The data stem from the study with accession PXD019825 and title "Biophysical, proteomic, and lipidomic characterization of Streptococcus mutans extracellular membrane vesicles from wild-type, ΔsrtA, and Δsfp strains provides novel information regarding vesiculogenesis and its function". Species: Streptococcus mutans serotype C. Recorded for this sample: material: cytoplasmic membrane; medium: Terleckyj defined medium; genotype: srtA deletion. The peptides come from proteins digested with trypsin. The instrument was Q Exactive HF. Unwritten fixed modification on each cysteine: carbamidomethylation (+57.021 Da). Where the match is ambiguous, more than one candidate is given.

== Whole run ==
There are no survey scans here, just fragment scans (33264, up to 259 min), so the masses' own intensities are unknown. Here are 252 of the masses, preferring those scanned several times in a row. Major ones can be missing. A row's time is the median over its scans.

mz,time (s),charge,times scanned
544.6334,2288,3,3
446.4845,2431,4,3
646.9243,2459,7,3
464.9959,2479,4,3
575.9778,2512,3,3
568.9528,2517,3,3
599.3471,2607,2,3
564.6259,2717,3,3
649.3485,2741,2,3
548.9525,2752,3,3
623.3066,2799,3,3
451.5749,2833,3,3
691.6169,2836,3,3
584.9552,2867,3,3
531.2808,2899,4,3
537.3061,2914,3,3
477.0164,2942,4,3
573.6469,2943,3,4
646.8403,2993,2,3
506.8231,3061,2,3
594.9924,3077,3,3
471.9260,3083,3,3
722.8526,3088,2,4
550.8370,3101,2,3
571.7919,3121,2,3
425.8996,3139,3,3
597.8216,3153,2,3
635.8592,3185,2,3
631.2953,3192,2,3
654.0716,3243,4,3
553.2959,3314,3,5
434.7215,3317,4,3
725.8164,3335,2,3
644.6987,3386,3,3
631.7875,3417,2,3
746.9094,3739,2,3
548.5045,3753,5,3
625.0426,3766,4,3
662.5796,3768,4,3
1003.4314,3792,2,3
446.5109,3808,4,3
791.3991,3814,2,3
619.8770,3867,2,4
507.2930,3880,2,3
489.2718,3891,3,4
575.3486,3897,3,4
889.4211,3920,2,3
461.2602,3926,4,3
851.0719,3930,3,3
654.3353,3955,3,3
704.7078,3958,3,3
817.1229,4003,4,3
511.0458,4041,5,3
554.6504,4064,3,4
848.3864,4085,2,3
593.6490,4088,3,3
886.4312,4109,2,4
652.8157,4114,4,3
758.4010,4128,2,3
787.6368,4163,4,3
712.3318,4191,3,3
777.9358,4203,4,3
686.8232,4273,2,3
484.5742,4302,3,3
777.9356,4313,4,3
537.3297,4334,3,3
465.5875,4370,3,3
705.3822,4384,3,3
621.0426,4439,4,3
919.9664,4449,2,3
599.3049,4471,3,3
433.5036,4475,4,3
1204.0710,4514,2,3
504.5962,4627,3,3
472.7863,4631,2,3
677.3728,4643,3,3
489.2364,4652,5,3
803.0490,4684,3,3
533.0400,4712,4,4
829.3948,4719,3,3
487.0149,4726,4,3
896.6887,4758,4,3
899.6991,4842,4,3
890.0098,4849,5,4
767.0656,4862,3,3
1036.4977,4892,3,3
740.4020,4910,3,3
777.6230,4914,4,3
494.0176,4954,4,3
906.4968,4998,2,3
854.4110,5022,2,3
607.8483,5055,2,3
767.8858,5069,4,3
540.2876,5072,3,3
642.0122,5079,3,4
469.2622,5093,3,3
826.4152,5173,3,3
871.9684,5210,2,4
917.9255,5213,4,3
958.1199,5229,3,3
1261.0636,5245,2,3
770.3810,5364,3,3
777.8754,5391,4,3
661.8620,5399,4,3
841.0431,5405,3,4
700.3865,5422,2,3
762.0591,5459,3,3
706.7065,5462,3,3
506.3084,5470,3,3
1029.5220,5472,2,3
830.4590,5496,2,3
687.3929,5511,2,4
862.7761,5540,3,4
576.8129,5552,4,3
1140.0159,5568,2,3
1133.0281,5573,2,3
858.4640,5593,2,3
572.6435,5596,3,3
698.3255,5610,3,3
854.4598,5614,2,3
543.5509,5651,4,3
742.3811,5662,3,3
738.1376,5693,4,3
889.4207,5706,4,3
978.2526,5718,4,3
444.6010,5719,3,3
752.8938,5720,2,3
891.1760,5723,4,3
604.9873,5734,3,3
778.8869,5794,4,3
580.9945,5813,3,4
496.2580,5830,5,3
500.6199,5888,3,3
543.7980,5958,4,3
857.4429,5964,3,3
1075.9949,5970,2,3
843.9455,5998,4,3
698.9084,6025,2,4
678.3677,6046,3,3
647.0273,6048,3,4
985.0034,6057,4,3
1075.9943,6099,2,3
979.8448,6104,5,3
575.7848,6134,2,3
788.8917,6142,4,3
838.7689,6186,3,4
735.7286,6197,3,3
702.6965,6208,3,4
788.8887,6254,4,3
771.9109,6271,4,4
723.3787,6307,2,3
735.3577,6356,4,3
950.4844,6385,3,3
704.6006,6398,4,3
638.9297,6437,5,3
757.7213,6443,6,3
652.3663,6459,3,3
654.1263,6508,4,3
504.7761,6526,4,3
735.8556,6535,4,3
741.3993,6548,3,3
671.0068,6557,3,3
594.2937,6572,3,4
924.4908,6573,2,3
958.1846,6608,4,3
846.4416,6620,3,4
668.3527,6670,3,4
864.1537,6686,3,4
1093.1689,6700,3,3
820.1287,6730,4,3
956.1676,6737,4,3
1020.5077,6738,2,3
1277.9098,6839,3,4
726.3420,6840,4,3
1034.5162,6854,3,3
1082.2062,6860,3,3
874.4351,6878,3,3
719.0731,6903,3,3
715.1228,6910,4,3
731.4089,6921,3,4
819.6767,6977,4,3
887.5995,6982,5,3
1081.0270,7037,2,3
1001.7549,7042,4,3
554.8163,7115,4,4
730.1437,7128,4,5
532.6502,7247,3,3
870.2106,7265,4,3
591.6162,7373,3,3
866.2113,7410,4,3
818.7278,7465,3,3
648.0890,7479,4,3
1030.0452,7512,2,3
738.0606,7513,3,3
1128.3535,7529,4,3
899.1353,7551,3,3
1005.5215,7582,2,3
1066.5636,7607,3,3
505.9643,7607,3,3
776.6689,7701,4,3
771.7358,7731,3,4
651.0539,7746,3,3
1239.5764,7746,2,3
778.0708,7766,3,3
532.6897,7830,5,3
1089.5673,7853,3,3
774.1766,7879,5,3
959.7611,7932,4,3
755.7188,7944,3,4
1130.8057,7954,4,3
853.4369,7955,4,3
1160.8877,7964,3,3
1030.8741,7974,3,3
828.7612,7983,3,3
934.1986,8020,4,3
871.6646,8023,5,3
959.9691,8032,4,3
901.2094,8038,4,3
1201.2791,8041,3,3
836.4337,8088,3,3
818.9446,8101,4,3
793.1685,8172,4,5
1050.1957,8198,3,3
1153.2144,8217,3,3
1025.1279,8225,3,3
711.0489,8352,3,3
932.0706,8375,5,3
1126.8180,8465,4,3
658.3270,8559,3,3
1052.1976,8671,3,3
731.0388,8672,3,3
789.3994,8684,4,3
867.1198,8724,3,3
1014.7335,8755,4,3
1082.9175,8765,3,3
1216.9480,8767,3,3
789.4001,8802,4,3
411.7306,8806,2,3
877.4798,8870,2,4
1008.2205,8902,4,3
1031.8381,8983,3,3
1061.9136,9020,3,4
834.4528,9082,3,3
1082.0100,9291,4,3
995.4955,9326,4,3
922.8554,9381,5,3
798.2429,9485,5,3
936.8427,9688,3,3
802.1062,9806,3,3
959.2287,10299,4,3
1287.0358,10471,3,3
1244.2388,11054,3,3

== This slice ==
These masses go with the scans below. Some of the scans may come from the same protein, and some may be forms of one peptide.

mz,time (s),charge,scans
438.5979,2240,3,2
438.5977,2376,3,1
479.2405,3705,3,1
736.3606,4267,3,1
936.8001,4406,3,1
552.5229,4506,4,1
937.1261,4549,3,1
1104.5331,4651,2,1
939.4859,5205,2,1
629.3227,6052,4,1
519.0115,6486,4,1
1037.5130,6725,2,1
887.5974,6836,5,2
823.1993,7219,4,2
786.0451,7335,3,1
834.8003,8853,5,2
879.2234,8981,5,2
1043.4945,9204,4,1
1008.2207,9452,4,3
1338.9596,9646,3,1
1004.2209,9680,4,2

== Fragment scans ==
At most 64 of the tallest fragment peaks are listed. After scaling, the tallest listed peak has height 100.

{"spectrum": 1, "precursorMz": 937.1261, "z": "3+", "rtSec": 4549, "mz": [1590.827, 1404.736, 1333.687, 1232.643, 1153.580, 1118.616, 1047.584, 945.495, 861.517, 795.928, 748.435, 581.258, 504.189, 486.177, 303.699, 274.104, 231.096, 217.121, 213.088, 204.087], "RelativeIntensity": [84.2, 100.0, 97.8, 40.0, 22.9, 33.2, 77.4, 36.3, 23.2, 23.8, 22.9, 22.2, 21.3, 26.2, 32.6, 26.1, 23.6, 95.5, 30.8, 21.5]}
Match: SGETEDSTIADISVATNAGQ[+0.9840]IKTGSLSR
Probability: 0.85
Close rivals: something unlisted - 0.15
Source protein: Enolase (eno, Q8DTS9)
Marked peaks: int ET-H2O (213.088) | int ET (231.096) | b3 (274.104) | b5-H2O (486.177) | b5 (504.189) | y7 (748.435) | y16(2+) (795.928) | y8 (861.517) | y19(2+) (945.495) | y10 (1047.584) | y11 (1118.616) | y23(2+) (1153.580) | y12 (1232.643) | y13 (1333.687) | y14 (1404.736) | y16 (1590.827)

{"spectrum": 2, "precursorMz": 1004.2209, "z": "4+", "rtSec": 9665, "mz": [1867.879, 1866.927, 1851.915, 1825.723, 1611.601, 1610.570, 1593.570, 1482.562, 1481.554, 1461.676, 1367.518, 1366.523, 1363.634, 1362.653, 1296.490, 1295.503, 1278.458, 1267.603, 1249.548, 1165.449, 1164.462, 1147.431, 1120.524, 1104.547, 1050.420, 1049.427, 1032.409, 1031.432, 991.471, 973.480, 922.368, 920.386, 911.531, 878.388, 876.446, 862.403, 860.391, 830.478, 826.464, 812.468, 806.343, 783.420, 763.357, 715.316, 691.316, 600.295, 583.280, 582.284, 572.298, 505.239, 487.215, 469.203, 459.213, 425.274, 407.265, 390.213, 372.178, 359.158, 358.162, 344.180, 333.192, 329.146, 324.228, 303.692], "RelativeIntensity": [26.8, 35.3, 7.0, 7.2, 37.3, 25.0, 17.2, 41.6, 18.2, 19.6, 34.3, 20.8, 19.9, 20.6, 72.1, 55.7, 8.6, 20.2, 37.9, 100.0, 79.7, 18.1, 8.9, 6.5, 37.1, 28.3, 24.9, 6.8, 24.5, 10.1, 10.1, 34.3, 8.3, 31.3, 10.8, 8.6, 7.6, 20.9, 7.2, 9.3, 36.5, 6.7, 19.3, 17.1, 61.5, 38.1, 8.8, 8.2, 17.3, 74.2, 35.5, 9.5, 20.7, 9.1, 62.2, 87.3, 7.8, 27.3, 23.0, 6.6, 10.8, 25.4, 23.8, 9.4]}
Match: SAAEQIDYIEELVNKYPIITIEDAMDENDWDGWK
Probability: 0.99
Source protein: Enolase (eno, Q8DTS9)
Marked peaks: int PII (324.228) | int AEQ (329.146) | y2 (333.192) | int TIE (344.180) | int IED (358.162) | b4 (359.158) | int IEE (372.178) | y3 (390.213) | int PIIT (425.274) | b5-H2O (469.203) | b5 (487.215) | y4 (505.239) | a6 (572.298) | b6-H2O (582.284) | b6-NH3 (583.280) | b6 (600.295) | y5 (691.316) | b7 (715.316) | y6 (806.343) | b8-H2O (860.391) | b8 (878.388) | y7 (920.386) | b9-H2O (973.480) | b9 (991.471) | y8-H2O (1031.432) | y8-NH3 (1032.409) | y8 (1049.427) | b10 (1120.524) | y9-NH3 (1147.431) | y9 (1164.462) | b11 (1249.548) | y10-NH3 (1278.458) | y10 (1295.503) | b12 (1362.653) | y11 (1366.523) | y11 iso1 (1367.518) | y12 (1481.554) | y13-NH3 (1593.570) | b16 (1866.927)

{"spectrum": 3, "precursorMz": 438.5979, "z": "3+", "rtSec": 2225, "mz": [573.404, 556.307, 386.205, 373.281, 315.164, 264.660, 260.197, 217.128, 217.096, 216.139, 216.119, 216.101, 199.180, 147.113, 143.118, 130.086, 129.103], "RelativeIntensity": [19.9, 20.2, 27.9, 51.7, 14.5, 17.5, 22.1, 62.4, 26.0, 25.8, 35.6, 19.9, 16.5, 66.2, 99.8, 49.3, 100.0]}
Match: GIKEGAANSILIK
Probability: 0.90
Source protein: Enolase (eno, Q8DTS9)
Marked peaks: y1-H2O (129.103) | y1-NH3 (130.086) | a2 (143.118) | y1 (147.113) | y2 (260.197) | y3 (373.281) | int KEGA (386.205) | b6 (556.307) | y5 (573.404)

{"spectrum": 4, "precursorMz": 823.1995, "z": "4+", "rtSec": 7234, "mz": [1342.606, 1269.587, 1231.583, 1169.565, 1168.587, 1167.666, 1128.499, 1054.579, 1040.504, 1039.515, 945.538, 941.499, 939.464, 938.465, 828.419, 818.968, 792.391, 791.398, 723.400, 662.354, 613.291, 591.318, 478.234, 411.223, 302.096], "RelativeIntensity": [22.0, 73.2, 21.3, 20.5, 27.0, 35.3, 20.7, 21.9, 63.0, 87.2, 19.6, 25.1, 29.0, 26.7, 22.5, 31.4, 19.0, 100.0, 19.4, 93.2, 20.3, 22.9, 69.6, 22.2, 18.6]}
Match: GIKEGAANSILIKVNQIGTLTETFEAIEMAK
Probability: 0.90
Source protein: Enolase (eno, Q8DTS9)
Marked peaks: b4-NH3 (411.223) | y4 (478.234) | y5 (591.318) | y6 (662.354) | y7 (791.398) | b16(2+) (818.968) | b9 (828.419) | y8 (938.465) | y17-H2O(2+) (939.464) | b10 (941.499) | b19-H2O(2+) (945.538) | y9 (1039.515) | b11 (1054.579) | b12 (1167.666) | y11 (1269.587)

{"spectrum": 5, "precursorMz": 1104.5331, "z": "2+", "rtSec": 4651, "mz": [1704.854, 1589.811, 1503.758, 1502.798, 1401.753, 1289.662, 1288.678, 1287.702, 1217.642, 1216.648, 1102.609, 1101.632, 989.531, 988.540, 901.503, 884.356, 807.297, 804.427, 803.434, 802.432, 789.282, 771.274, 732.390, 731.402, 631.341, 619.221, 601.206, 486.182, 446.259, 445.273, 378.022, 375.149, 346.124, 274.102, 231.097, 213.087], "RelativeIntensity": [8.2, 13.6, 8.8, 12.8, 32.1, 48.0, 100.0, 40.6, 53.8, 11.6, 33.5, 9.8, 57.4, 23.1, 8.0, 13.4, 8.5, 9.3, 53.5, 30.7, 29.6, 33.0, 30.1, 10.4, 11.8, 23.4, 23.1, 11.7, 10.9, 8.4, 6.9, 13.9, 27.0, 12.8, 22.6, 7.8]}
Compared with scan 1, the neutral mass is about 601.30 Da lighter. The peaks in common include scan 1's b3. Moved by the same mass: that scan's y12 to 631.341 (y6 here), y13 to 732.390 (y7 here), y14 to 803.434 (y8 here), y16 to 989.531 (y10 here).
Match: SGETEDSTIADISVATNAGQ[+0.9840]IK
Probability: 0.55
Close rivals: SGETEDSTIADISVATN[+0.9840]AGQIK - 0.40
Too few site-determining ions to place the modification firmly.
Source protein: Enolase (eno, Q8DTS9)
Marked peaks under the best match: int ET-H2O (213.087) | int ET (231.097) | b3 (274.102) | int TED (346.124) | b4 (375.149) | y4 (446.259) | b5-H2O (486.182) | b6-H2O (601.206) | b6 (619.221) | y6 (631.341) | y7 (732.390) | b8-H2O (789.282) | y8 (803.434) | b8 (807.297) | y10 (989.531) | y11 (1102.609) | y12 (1217.642) | y13 (1288.678) | y14 (1401.753) | y15 (1502.798) | y16 (1589.811) | y17 (1704.854)

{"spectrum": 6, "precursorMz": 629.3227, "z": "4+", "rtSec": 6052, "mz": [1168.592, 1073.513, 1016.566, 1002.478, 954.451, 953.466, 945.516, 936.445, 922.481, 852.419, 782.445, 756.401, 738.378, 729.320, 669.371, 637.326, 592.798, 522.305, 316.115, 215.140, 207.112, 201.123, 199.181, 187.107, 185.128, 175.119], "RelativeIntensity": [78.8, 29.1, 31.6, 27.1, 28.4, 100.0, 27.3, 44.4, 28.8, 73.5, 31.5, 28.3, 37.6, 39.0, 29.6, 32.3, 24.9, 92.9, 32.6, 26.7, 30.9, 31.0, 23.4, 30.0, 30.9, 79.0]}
Match: LGDRVQLVGDDFFVTNTDYLAR
Probability: 0.90
Source protein: Enolase (eno, Q8DTS9)
Marked peaks: y1 (175.119) | int LA (185.128) | int VT (201.123) | y4 (522.305) | y5 (637.326) | b6 (669.371) | y6 (738.378) | b7 (782.445) | y7 (852.419) | y8-NH3 (936.445) | y8 (953.466) | b11 (1168.592)

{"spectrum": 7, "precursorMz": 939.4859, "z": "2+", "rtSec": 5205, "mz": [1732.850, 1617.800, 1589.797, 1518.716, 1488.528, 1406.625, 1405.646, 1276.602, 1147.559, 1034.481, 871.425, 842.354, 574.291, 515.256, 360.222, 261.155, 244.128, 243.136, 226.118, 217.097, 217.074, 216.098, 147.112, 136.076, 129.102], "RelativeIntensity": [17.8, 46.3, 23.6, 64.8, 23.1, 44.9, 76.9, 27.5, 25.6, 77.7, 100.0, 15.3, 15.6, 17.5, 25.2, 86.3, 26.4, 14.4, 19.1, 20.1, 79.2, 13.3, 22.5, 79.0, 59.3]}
Match: RSAAEQIDYIEELVNK
Probability: 0.99
Source protein: Enolase (eno, Q8DTS9)
Marked peaks: y1-H2O (129.102) | imm. Y (136.076) | y1 (147.112) | y2-NH3 (244.128) | y2 (261.155) | y3 (360.222) | b5 (515.256) | b10(2+) (574.291) | b8 (871.425) | b9 (1034.481) | b10 (1147.559) | b11 (1276.602) | b12 (1405.646) | b13 (1518.716) | a14 (1589.797) | b14 (1617.800)

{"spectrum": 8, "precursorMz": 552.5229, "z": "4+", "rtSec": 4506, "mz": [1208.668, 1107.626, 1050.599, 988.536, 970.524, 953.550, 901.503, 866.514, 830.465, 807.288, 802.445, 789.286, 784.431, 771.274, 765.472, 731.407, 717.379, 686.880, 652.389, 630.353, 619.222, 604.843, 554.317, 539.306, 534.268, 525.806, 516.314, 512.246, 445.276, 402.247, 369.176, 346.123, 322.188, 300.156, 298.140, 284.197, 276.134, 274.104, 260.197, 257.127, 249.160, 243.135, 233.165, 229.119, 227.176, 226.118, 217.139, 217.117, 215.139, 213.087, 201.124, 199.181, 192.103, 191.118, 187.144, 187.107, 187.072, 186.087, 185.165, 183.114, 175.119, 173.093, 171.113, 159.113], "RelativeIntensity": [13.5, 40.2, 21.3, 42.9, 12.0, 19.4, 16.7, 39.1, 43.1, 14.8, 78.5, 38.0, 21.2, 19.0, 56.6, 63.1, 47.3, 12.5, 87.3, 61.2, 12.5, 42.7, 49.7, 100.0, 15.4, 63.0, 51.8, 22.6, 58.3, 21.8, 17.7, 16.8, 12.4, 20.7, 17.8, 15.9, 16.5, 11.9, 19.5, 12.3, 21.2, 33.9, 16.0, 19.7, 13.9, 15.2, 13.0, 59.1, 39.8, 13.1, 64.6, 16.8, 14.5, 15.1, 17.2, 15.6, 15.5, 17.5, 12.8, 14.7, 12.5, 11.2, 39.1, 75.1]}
Against scan 1, this peptide measures about 602.29 Da lighter. Shared peaks include that scan's b3. Shifted by that mass: that scan's y11 to 516.314 (y5 here), y12 to 630.353 (y6 here), y13 to 731.407 (y7 here), y14 to 802.445 (y8 here), y16 to 988.536 (y10 here).
Match: SGETEDSTIADISVATNAGQIK
Probability: 0.99
Source protein: Enolase (eno, Q8DTS9)
Marked peaks: y2 (260.197) | b3 (274.104) | int IAD (300.156) | int TED (346.123) | y4 (445.276) | y5 (516.314) | b6 (619.222) | y6 (630.353) | y7 (731.407) | y8-H2O (784.431) | b8-H2O (789.286) | y8 (802.445) | b8 (807.288) | y9 (901.503) | y10-H2O (970.524) | y10 (988.536)
Probably mixed in: GLIYTGPSTILHNLR (3+), giving b2 (171.113) | y1 (175.119) | b3 (284.197) | y3 (402.247) | y4 (539.306) | y5 (652.389) | y6 (765.472) | y7 (866.514) | y8 (953.550) | y9 (1050.599) | y10 (1107.626) | y11 (1208.668)

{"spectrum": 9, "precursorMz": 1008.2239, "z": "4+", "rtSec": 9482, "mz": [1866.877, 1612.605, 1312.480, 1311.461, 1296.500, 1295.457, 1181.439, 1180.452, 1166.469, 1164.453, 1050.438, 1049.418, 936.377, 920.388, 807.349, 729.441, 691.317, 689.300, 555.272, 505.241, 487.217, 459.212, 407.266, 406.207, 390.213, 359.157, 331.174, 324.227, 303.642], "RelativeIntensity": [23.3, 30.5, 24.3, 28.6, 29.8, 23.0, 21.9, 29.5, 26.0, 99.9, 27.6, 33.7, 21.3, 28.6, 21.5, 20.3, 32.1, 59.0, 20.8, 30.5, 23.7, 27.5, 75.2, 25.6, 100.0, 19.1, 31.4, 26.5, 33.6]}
Compared with scan 2, the neutral mass is about 16.01 Da heavier. The peaks in common include scan 2's b4, b5, y3, y4, y5, y7, y8 and y9.
Match: SAAEQIDYIEELVNKYPIITIEDAM[+15.9949]DENDWDGWK
Probability: 0.90
Source protein: Enolase (eno, Q8DTS9)
Marked peaks: int PII (324.227) | b4 (359.157) | y3 (390.213) | int NKY (406.207) | b5 (487.217) | y4 (505.241) | y5 (691.317) | y7 (920.388) | y8 (1049.418) | y9 (1164.453) | b16 (1866.877)

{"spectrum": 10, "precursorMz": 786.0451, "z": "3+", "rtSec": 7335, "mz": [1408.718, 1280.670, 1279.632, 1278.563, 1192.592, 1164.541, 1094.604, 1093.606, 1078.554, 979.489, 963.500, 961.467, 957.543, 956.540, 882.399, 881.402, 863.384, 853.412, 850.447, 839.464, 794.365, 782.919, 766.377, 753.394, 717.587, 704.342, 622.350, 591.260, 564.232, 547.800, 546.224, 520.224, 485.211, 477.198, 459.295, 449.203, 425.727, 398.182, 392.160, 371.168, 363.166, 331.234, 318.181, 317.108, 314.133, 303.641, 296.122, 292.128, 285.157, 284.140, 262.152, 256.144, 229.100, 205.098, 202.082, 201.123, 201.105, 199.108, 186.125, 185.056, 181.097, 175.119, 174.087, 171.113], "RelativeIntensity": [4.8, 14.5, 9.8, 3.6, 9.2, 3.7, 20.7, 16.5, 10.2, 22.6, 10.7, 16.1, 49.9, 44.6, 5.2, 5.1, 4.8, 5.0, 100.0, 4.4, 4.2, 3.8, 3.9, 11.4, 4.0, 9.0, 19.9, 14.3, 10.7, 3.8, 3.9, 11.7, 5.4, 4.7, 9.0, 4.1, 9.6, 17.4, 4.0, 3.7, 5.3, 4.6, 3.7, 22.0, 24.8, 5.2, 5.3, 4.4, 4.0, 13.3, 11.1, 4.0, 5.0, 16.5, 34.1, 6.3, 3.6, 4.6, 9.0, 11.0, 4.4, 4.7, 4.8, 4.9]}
Match: FGLPTDYSPWNVEPMYQALK
Probability: 0.99
Source protein: 3-dehydroquinate synthase (aroB, Q8DUW2)
Marked peaks: b2 (205.098) | int PTD-H2O (296.122) | int PTD (314.133) | b3 (318.181) | y3 (331.234) | int YQA (363.166) | int SPW (371.168) | int PMY (392.160) | int PWN (398.182) | y7(2+) (425.727) | y4 (459.295) | int PTDY (477.198) | int SPWN (485.211) | int PMYQ (520.224) | int PTDYS (564.232) | int PMYQA (591.260) | y5 (622.350) | int PMYQAL (704.342) | y6 (753.394) | a7 (766.377) | b7 (794.365) | y7 (850.447) | a8 (853.412) | b8-H2O (863.384) | b8 (881.402) | b8 iso1 (882.399) | y8-H2O (961.467) | y8 (979.489) | y9 (1078.554) | b10 (1164.541) | y10 (1192.592) | b11 (1278.563)

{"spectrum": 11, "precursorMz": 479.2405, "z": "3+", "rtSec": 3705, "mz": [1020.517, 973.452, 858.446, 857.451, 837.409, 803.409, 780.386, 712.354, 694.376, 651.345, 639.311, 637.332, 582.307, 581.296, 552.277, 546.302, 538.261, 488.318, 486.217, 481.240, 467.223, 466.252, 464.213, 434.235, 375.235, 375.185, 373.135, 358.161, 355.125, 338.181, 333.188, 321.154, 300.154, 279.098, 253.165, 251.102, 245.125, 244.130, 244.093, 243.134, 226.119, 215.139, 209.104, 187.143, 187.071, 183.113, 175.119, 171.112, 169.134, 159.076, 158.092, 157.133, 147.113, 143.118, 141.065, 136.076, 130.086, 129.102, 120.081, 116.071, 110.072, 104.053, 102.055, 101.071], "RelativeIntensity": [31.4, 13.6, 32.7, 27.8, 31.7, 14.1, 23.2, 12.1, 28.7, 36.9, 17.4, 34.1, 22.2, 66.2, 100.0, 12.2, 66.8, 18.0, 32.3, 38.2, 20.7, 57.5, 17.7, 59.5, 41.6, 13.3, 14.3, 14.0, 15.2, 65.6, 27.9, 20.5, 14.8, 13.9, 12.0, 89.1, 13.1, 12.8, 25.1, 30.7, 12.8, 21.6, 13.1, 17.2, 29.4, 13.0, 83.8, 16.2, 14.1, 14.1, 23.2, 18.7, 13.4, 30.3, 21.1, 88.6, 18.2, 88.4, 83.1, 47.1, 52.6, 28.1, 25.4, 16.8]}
Match: IEDQLGEVAE[+14.0157]YR
Probability: 0.85
Close rivals: something unlisted - 0.15
Source protein: Enolase (eno, Q8DTS9)
Marked peaks: imm. Q (101.071) | imm. E (102.055) | imm. Y (136.076) | y1-NH3 (158.092) | y1 (175.119) | a2 (215.139) | b2 (243.134) | int LGE (300.154) | y2-NH3 (321.154) | y2 (338.181) | int EDQ-H2O (355.125) | b3 (358.161) | int EDQ (373.135) | y3-NH3 (464.213) | y3 (481.240) | b4 (486.217) | y4 (552.277) | b5-H2O (581.296) | y5 (651.345) | y6 (780.386) | y7 (837.409)

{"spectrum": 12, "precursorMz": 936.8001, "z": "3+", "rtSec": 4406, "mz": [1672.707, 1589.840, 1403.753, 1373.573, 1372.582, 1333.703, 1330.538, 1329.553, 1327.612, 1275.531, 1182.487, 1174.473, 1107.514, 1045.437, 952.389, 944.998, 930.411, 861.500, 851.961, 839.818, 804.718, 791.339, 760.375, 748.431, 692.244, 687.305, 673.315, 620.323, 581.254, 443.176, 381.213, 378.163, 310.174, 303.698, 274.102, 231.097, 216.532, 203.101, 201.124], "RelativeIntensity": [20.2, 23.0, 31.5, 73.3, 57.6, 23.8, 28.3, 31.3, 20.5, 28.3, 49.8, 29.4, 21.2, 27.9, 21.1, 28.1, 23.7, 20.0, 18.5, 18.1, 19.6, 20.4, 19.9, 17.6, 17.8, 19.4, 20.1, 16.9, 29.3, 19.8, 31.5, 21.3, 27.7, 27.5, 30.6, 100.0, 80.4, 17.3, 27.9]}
Compared with scan 1, this peptide measures about 0.98 Da lighter. Recurring here: that scan's b3, y7 and y8. Shifted by that mass, divided by the ion's charge: that scan's y14 to 1403.753, y16 to 1589.840, y19(2+) to 944.998.
Match: SGETEDSTIADISVATNAGQIKTGSLSR
Probability: 0.90
Source protein: Enolase (eno, Q8DTS9)
Marked peaks: b3 (274.102) | y6 (620.323) | y7 (748.431) | y17(2+) (851.961) | y8 (861.500) | y19(2+) (944.998) | y14 (1403.753) | y16 (1589.840)

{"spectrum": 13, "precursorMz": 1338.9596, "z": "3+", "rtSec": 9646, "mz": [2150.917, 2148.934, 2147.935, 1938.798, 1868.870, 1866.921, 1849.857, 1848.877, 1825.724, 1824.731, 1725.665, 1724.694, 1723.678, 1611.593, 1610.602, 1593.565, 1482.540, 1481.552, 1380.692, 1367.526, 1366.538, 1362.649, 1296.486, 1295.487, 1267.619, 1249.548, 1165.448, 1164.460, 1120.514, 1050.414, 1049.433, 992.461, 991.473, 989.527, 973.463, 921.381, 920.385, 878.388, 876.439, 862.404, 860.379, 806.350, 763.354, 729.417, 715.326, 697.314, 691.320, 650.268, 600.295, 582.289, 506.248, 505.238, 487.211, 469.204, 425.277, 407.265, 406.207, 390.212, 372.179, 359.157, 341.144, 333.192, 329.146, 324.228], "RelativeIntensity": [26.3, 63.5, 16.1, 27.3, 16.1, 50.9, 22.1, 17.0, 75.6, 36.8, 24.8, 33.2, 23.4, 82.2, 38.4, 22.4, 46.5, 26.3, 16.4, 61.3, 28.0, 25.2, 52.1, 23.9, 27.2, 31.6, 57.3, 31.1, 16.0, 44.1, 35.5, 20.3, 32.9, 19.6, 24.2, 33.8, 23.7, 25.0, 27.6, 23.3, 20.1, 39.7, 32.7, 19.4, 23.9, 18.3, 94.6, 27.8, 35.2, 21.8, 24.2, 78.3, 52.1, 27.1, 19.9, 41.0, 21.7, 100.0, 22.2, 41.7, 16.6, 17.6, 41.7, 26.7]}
Compared with scan 2, the neutral mass is about 1.00 Da heavier. Shared peaks include that scan's b11, b12, b16, y2, y3, y4, y5 and y6. Shifted by that mass: that scan's y7 to 921.381, y8 to 1050.414, y9 to 1165.448, y10 to 1296.486, y11 to 1367.526.
Match: SAAEQIDYIEELVNKYPIITIEDAMDEN[+0.9840]DWDGWK
Probability: 0.90
Source protein: Enolase (eno, Q8DTS9)
Marked peaks: int PII (324.228) | int AEQ (329.146) | y2 (333.192) | b4-H2O (341.144) | b4 (359.157) | int IEE (372.179) | y3 (390.212) | int NKY (406.207) | int PIIT (425.277) | b5-H2O (469.204) | b5 (487.211) | y4 (505.238) | b6-H2O (582.289) | b6 (600.295) | y5 (691.320) | b7-H2O (697.314) | b7 (715.326) | y6 (806.350) | b8-H2O (860.379) | b8 (878.388) | y7 (921.381) | b9-H2O (973.463) | b9 (991.473) | y8 (1050.414) | b10 (1120.514) | y9 (1165.448) | b11 (1249.548) | y10 (1296.486) | b12 (1362.649) | y11 (1367.526) | y12 (1482.540) | y13-H2O (1593.565) | y13 (1611.593) | y14 (1724.694) | y15 (1825.724) | b16-H2O (1848.877) | b16-NH3 (1849.857) | b16 (1866.921) | y16 (1938.798) | y18 (2148.934)

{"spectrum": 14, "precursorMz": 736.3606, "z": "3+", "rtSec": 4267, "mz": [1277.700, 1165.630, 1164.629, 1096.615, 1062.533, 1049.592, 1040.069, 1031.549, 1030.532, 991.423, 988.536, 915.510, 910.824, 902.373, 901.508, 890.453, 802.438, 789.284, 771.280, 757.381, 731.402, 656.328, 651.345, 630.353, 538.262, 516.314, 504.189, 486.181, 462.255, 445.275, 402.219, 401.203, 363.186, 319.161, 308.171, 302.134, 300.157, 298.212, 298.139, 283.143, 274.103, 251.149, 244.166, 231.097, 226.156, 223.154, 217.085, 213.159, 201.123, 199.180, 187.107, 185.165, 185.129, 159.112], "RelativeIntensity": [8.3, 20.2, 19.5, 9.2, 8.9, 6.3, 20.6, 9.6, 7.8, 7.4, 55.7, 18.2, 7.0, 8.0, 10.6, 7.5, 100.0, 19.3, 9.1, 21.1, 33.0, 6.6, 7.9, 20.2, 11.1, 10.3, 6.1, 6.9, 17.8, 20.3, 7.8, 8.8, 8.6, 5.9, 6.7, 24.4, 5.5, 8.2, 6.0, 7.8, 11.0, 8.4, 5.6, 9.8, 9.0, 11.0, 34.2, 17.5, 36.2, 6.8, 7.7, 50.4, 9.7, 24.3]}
Same neutral mass as scan 8, in a different charge state, but 4 min earlier. Shared peaks include that scan's b3, y4, y5, y6, y7, y8, y9 and y10.
Match: SGETEDSTIADISVATNAGQIK
Probability: 0.90
Source protein: Enolase (eno, Q8DTS9)
Marked peaks: b3 (274.103) | int TIAD (401.203) | y4 (445.275) | b5-H2O (486.181) | b5 (504.189) | y5 (516.314) | y6 (630.353) | y7 (731.402) | b8-H2O (789.284) | y8 (802.438) | y9 (901.508) | b9-H2O (902.373) | y10 (988.536) | b10 (991.423)
Probably mixed in: IVTEAVHIATTGRPGPVVIDLPKDVSEK (4+), giving b2 (213.159) | y3 (363.186) | y4 (462.255) | y8 (915.510) | y9 (1030.532)

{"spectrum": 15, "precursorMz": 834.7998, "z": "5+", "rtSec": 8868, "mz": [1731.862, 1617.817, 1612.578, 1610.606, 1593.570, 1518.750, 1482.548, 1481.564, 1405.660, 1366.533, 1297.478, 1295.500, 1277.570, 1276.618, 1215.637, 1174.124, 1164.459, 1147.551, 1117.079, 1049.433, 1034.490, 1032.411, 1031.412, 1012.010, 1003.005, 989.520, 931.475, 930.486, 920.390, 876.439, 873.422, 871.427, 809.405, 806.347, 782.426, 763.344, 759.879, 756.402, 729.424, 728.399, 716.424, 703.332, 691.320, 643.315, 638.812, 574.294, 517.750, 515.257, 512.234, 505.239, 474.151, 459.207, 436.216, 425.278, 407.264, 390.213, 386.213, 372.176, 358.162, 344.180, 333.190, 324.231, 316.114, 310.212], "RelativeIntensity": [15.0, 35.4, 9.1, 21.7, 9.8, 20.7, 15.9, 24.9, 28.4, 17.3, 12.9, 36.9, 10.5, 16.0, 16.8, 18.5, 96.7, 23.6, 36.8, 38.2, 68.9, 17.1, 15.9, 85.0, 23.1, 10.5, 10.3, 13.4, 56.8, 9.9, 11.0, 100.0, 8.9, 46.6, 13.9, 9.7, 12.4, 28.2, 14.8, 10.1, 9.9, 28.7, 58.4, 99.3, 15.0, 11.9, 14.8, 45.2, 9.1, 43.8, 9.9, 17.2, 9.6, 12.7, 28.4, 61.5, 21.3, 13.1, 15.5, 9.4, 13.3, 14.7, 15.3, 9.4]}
Against scan 2, this peptide measures about 156.11 Da heavier. Recurring here: scan 2's y5, y6, y7, y8, y9, y10, y11 and y12. Shifted by that mass: scan 2's b4 to 515.257 (b5 here), b5 to 643.315 (b6 here), b6 to 756.402 (b7 here), b7 to 871.427 (b8 here), b8 to 1034.490 (b9 here).
Match: RSAAEQIDYIEELVNKYPIITIEDAMDENDWDGWK
Probability: 0.99
Source protein: Enolase (eno, Q8DTS9)
Marked peaks: int EDA (316.114) | int PII (324.231) | y2 (333.190) | int TIE (344.180) | int IED (358.162) | int IEE (372.176) | b4 (386.213) | y3 (390.213) | int PIIT (425.278) | b8(2+) (436.216) | int TIED (459.207) | int DEND (474.151) | y4 (505.239) | b5 (515.257) | b9(2+) (517.750) | b10(2+) (574.294) | b11(2+) (638.812) | b6 (643.315) | y5 (691.320) | b12(2+) (703.332) | b7 (756.402) | b13(2+) (759.879) | y6 (806.347) | b14(2+) (809.405) | b8 (871.427) | y7 (920.390) | b16(2+) (930.486) | b17-H2O(2+) (1003.005) | b17(2+) (1012.010) | y8-NH3 (1032.411) | b9 (1034.490) | y8 (1049.433) | b19(2+) (1117.079) | y9 (1164.459) | b21-NH3(2+) (1215.637) | b11 (1276.618) | y10 (1295.500) | y11 (1366.533) | b12 (1405.660) | y12 (1481.564) | b13 (1518.750) | y13-NH3 (1593.570) | y13 (1610.606) | b14 (1617.817) | b15 (1731.862)

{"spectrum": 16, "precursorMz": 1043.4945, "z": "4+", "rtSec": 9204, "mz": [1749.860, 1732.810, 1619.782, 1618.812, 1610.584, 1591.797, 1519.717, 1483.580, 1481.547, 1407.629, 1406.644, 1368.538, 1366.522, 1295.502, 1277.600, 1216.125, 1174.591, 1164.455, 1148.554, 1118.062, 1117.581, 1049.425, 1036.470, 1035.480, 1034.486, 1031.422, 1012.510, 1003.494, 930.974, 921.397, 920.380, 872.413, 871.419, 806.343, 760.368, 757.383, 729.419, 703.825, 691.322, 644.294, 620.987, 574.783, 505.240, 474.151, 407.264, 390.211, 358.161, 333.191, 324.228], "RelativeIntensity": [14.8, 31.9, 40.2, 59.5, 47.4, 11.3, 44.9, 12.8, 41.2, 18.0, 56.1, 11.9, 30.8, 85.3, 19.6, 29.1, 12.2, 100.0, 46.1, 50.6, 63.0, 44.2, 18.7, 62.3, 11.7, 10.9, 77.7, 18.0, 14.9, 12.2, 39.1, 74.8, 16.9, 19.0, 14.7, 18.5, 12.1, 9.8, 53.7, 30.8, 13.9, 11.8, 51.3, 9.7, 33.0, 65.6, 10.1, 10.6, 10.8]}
Compared with scan 15, the neutral mass is about 0.99 Da heavier. The peaks in common include scan 15's y6, y7, y8, y9, y10, y11, y12 and y13. Moved by the same mass, divided by the ion's charge: that scan's b6 to 644.294, b7 to 757.383, b8 to 872.413, b9 to 1035.480, b10(2+) to 574.783.
Match: RSAAEQ[+0.9840]IDYIEELVNKYPIITIEDAMDENDWDGWK
Probability: 0.90
Source protein: Enolase (eno, Q8DTS9)
Marked peaks: int PII (324.228) | y2 (333.191) | int Q[+0.9840]ID (358.161) | y3 (390.211) | y4 (505.240) | b10(2+) (574.783) | b16(3+) (620.987) | b6 (644.294) | y5 (691.322) | b12(2+) (703.825) | b7 (757.383) | b13(2+) (760.368) | y6 (806.343) | b8 (872.413) | y7 (920.380) | b16(2+) (930.974) | b17-H2O(2+) (1003.494) | b17(2+) (1012.510) | y8-H2O (1031.422) | b9 (1035.480) | y8 (1049.425) | b19(2+) (1117.581) | b10 (1148.554) | y9 (1164.455) | b21-NH3(2+) (1216.125) | b11 (1277.600) | y10 (1295.502) | y11 (1366.522) | b12 (1406.644) | y12 (1481.547) | b13 (1519.717) | y13 (1610.584) | b14 (1618.812) | b15 (1732.810)

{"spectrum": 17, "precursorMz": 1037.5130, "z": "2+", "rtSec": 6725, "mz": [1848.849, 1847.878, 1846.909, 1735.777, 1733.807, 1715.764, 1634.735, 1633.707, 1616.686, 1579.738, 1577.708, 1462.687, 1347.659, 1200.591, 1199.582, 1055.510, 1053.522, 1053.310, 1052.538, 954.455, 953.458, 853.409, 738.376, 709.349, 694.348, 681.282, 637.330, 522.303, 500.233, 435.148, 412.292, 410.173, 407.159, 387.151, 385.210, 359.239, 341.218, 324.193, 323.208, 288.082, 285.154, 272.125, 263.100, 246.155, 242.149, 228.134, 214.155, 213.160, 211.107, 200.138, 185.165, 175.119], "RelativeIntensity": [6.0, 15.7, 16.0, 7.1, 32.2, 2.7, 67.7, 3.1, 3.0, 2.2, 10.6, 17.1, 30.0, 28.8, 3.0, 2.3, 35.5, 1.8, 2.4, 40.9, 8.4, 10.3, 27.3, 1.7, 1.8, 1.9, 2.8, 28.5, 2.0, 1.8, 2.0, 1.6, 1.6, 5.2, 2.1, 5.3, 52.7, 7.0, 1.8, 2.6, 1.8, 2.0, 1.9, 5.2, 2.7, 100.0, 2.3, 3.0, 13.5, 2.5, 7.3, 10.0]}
Against scan 6, this peptide measures about 440.25 Da lighter. Recurring here: scan 6's y1, y4, y5 and y6.
Match: VQLVGDDFFVTN[+0.9840]TDYLAR
Probability: 0.99
Source protein: Enolase (eno, Q8DTS9)
Marked peaks: y1 (175.119) | int LV-CO (185.165) | a2 (200.138) | b2-NH3 (211.107) | int LV (213.160) | int QL-CO (214.155) | b2 (228.134) | int QL (242.149) | y2 (246.155) | int VGD (272.125) | int GDD (288.082) | b3-H2O (323.208) | b3-NH3 (324.193) | b3 (341.218) | y3 (359.239) | int LVGD (385.210) | int VGDD (387.151) | int DFF (410.173) | int GDDF (435.148) | y4 (522.303) | y5 (637.330) | b7-H2O (709.349) | y6 (738.376) | y7 (853.409) | y8 (954.455) | y9 (1053.522) | y10 (1200.591) | y11 (1347.659) | y12 (1462.687) | y13 (1577.708) | y14 (1634.735) | b15 (1715.764) | y15 (1733.807)

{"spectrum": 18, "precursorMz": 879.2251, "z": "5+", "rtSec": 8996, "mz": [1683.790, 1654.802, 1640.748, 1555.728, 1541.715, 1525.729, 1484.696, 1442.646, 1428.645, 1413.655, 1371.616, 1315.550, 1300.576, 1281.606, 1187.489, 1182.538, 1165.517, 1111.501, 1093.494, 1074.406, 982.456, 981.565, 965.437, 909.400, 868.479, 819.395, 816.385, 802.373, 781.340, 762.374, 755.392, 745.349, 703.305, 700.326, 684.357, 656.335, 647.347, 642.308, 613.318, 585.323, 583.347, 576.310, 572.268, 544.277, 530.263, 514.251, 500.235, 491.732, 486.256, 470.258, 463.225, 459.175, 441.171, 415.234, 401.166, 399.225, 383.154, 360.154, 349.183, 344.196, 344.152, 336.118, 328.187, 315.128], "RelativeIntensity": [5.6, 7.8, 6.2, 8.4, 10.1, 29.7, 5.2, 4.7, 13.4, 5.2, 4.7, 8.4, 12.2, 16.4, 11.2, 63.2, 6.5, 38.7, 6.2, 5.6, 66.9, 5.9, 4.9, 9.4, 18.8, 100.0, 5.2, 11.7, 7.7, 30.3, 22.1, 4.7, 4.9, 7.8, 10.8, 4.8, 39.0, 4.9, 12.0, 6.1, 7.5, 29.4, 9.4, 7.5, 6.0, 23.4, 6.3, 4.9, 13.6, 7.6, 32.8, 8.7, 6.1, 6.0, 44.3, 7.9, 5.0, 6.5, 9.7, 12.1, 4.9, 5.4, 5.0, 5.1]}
Match: unassigned

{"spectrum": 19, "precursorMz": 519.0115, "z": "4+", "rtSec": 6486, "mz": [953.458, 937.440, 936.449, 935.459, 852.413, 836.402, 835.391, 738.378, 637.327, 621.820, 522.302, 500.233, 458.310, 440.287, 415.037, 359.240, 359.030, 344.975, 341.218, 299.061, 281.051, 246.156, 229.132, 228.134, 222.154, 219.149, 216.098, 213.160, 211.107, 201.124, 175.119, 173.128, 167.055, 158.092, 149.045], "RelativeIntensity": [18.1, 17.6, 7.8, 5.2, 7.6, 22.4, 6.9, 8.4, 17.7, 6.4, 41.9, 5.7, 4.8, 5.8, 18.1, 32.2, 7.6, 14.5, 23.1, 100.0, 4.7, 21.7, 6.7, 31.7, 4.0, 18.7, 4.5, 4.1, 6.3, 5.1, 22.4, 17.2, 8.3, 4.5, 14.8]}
Compared with scan 17, the neutral mass is about 0.99 Da lighter. The peaks in common include that scan's b2, b3, y1, y2, y3, y4, y5 and y6. Shifted by that mass: scan 17's y7 to 852.413, y8 to 953.458.
Match: VQLVGDDFFVTNTDYLAR
Probability: 0.99
Source protein: Enolase (eno, Q8DTS9)
Marked peaks: y1-NH3 (158.092) | int VT-CO (173.128) | y1 (175.119) | int VT (201.124) | b2-NH3 (211.107) | int LV (213.160) | int TN (216.098) | b2 (228.134) | y2-NH3 (229.132) | y2 (246.156) | b3 (341.218) | y3 (359.240) | b4 (440.287) | y4 (522.302) | y5 (637.327) | y6 (738.378) | y7-NH3 (835.391) | y7 (852.413) | y8-H2O (935.459) | y8-NH3 (936.449) | y8 (953.458)

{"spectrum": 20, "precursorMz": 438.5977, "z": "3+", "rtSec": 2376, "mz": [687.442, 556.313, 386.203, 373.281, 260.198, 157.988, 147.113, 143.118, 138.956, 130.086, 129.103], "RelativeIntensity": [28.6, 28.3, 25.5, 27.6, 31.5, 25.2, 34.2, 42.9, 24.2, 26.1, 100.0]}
The same precursor as scan 3, but 3 min later. The peaks in common include scan 3's b6, y1, y2 and y3.
Match: GIKEGAANSILIK
Probability: 0.90
Source protein: Enolase (eno, Q8DTS9)
Marked peaks: y1-H2O (129.103) | y1-NH3 (130.086) | a2 (143.118) | y1 (147.113) | y2 (260.198) | y3 (373.281) | int KEGA (386.203) | b6 (556.313) | y6 (687.442)

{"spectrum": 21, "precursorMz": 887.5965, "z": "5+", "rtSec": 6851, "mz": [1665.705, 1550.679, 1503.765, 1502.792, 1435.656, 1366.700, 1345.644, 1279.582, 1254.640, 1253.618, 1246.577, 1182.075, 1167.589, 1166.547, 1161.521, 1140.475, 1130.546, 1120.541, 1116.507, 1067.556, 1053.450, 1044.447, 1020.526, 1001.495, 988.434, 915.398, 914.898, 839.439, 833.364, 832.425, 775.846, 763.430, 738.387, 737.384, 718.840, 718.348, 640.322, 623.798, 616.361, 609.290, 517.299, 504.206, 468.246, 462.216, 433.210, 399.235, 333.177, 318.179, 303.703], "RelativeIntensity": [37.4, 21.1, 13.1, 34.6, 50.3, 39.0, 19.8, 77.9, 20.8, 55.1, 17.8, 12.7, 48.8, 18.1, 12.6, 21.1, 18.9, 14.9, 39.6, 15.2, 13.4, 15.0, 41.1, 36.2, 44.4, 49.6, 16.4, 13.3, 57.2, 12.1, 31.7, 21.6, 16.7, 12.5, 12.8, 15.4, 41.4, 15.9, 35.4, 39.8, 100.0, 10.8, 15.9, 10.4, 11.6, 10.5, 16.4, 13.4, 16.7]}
Match: AIETAGYKPGEEVFLGFDCASSEFYDN[+0.9840]GVYDYTKFEGEK
Probability: 0.90
Source protein: Enolase (eno, Q8DTS9)
Marked peaks: int FLG (318.179) | y3 (333.177) | y4 (462.216) | b5-H2O (468.246) | y5 (609.290) | b12(2+) (623.798) | y12(2+) (718.348) | y6 (737.384) | y13(2+) (775.846) | y14(2+) (833.364) | y15(2+) (914.898) | y16(2+) (988.434) | y8 (1001.495) | y17-NH3(2+) (1044.447) | y9 (1116.507) | b12 (1246.577) | y10 (1279.582) | b13 (1345.644) | y12 (1435.656) | y13 (1550.679) | y14 (1665.705)

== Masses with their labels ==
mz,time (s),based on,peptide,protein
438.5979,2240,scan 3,GIKEGAANSILIK,eno
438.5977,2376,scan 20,GIKEGAANSILIK,eno
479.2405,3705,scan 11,IEDQLGEVAE[+14.0157]YR,eno
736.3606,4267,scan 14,SGETEDSTIADISVATNAGQIK,eno
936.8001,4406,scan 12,SGETEDSTIADISVATNAGQIKTGSLSR,eno
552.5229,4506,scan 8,SGETEDSTIADISVATNAGQIK,eno
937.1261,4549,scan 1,SGETEDSTIADISVATNAGQ[+0.9840]IKTGSLSR,eno
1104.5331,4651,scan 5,SGETEDSTIADISVATNAGQ[+0.9840]IK (site uncertain),eno
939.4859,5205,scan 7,RSAAEQIDYIEELVNK,eno
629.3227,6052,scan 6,LGDRVQLVGDDFFVTNTDYLAR,eno
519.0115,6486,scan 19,VQLVGDDFFVTNTDYLAR,eno
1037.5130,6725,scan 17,VQLVGDDFFVTN[+0.9840]TDYLAR,eno
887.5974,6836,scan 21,AIETAGYKPGEEVFLGFDCASSEFYDN[+0.9840]GVYDYTKFEGEK,eno
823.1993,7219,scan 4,GIKEGAANSILIKVNQIGTLTETFEAIEMAK,eno
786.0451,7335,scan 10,FGLPTDYSPWNVEPMYQALK,aroB
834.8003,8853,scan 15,RSAAEQIDYIEELVNKYPIITIEDAMDENDWDGWK,eno
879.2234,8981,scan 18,not assigned,-
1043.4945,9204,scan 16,RSAAEQ[+0.9840]IDYIEELVNKYPIITIEDAMDENDWDGWK,eno
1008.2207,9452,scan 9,SAAEQIDYIEELVNKYPIITIEDAM[+15.9949]DENDWDGWK,eno
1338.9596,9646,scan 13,SAAEQIDYIEELVNKYPIITIEDAMDEN[+0.9840]DWDGWK,eno
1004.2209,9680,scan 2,SAAEQIDYIEELVNKYPIITIEDAMDENDWDGWK,eno

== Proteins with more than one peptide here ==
- Scans 1, 2, 3, 4, 5, 6, 7, 8, 9, 11, 12, 13, 14, 15, 16, 17, 19, 20 and 21: 11 peptides of Enolase (eno, Q8DTS9). These scans cover residues 225-263, 267-301, 307-359, 371-398 and 411-422 of its 432 residues.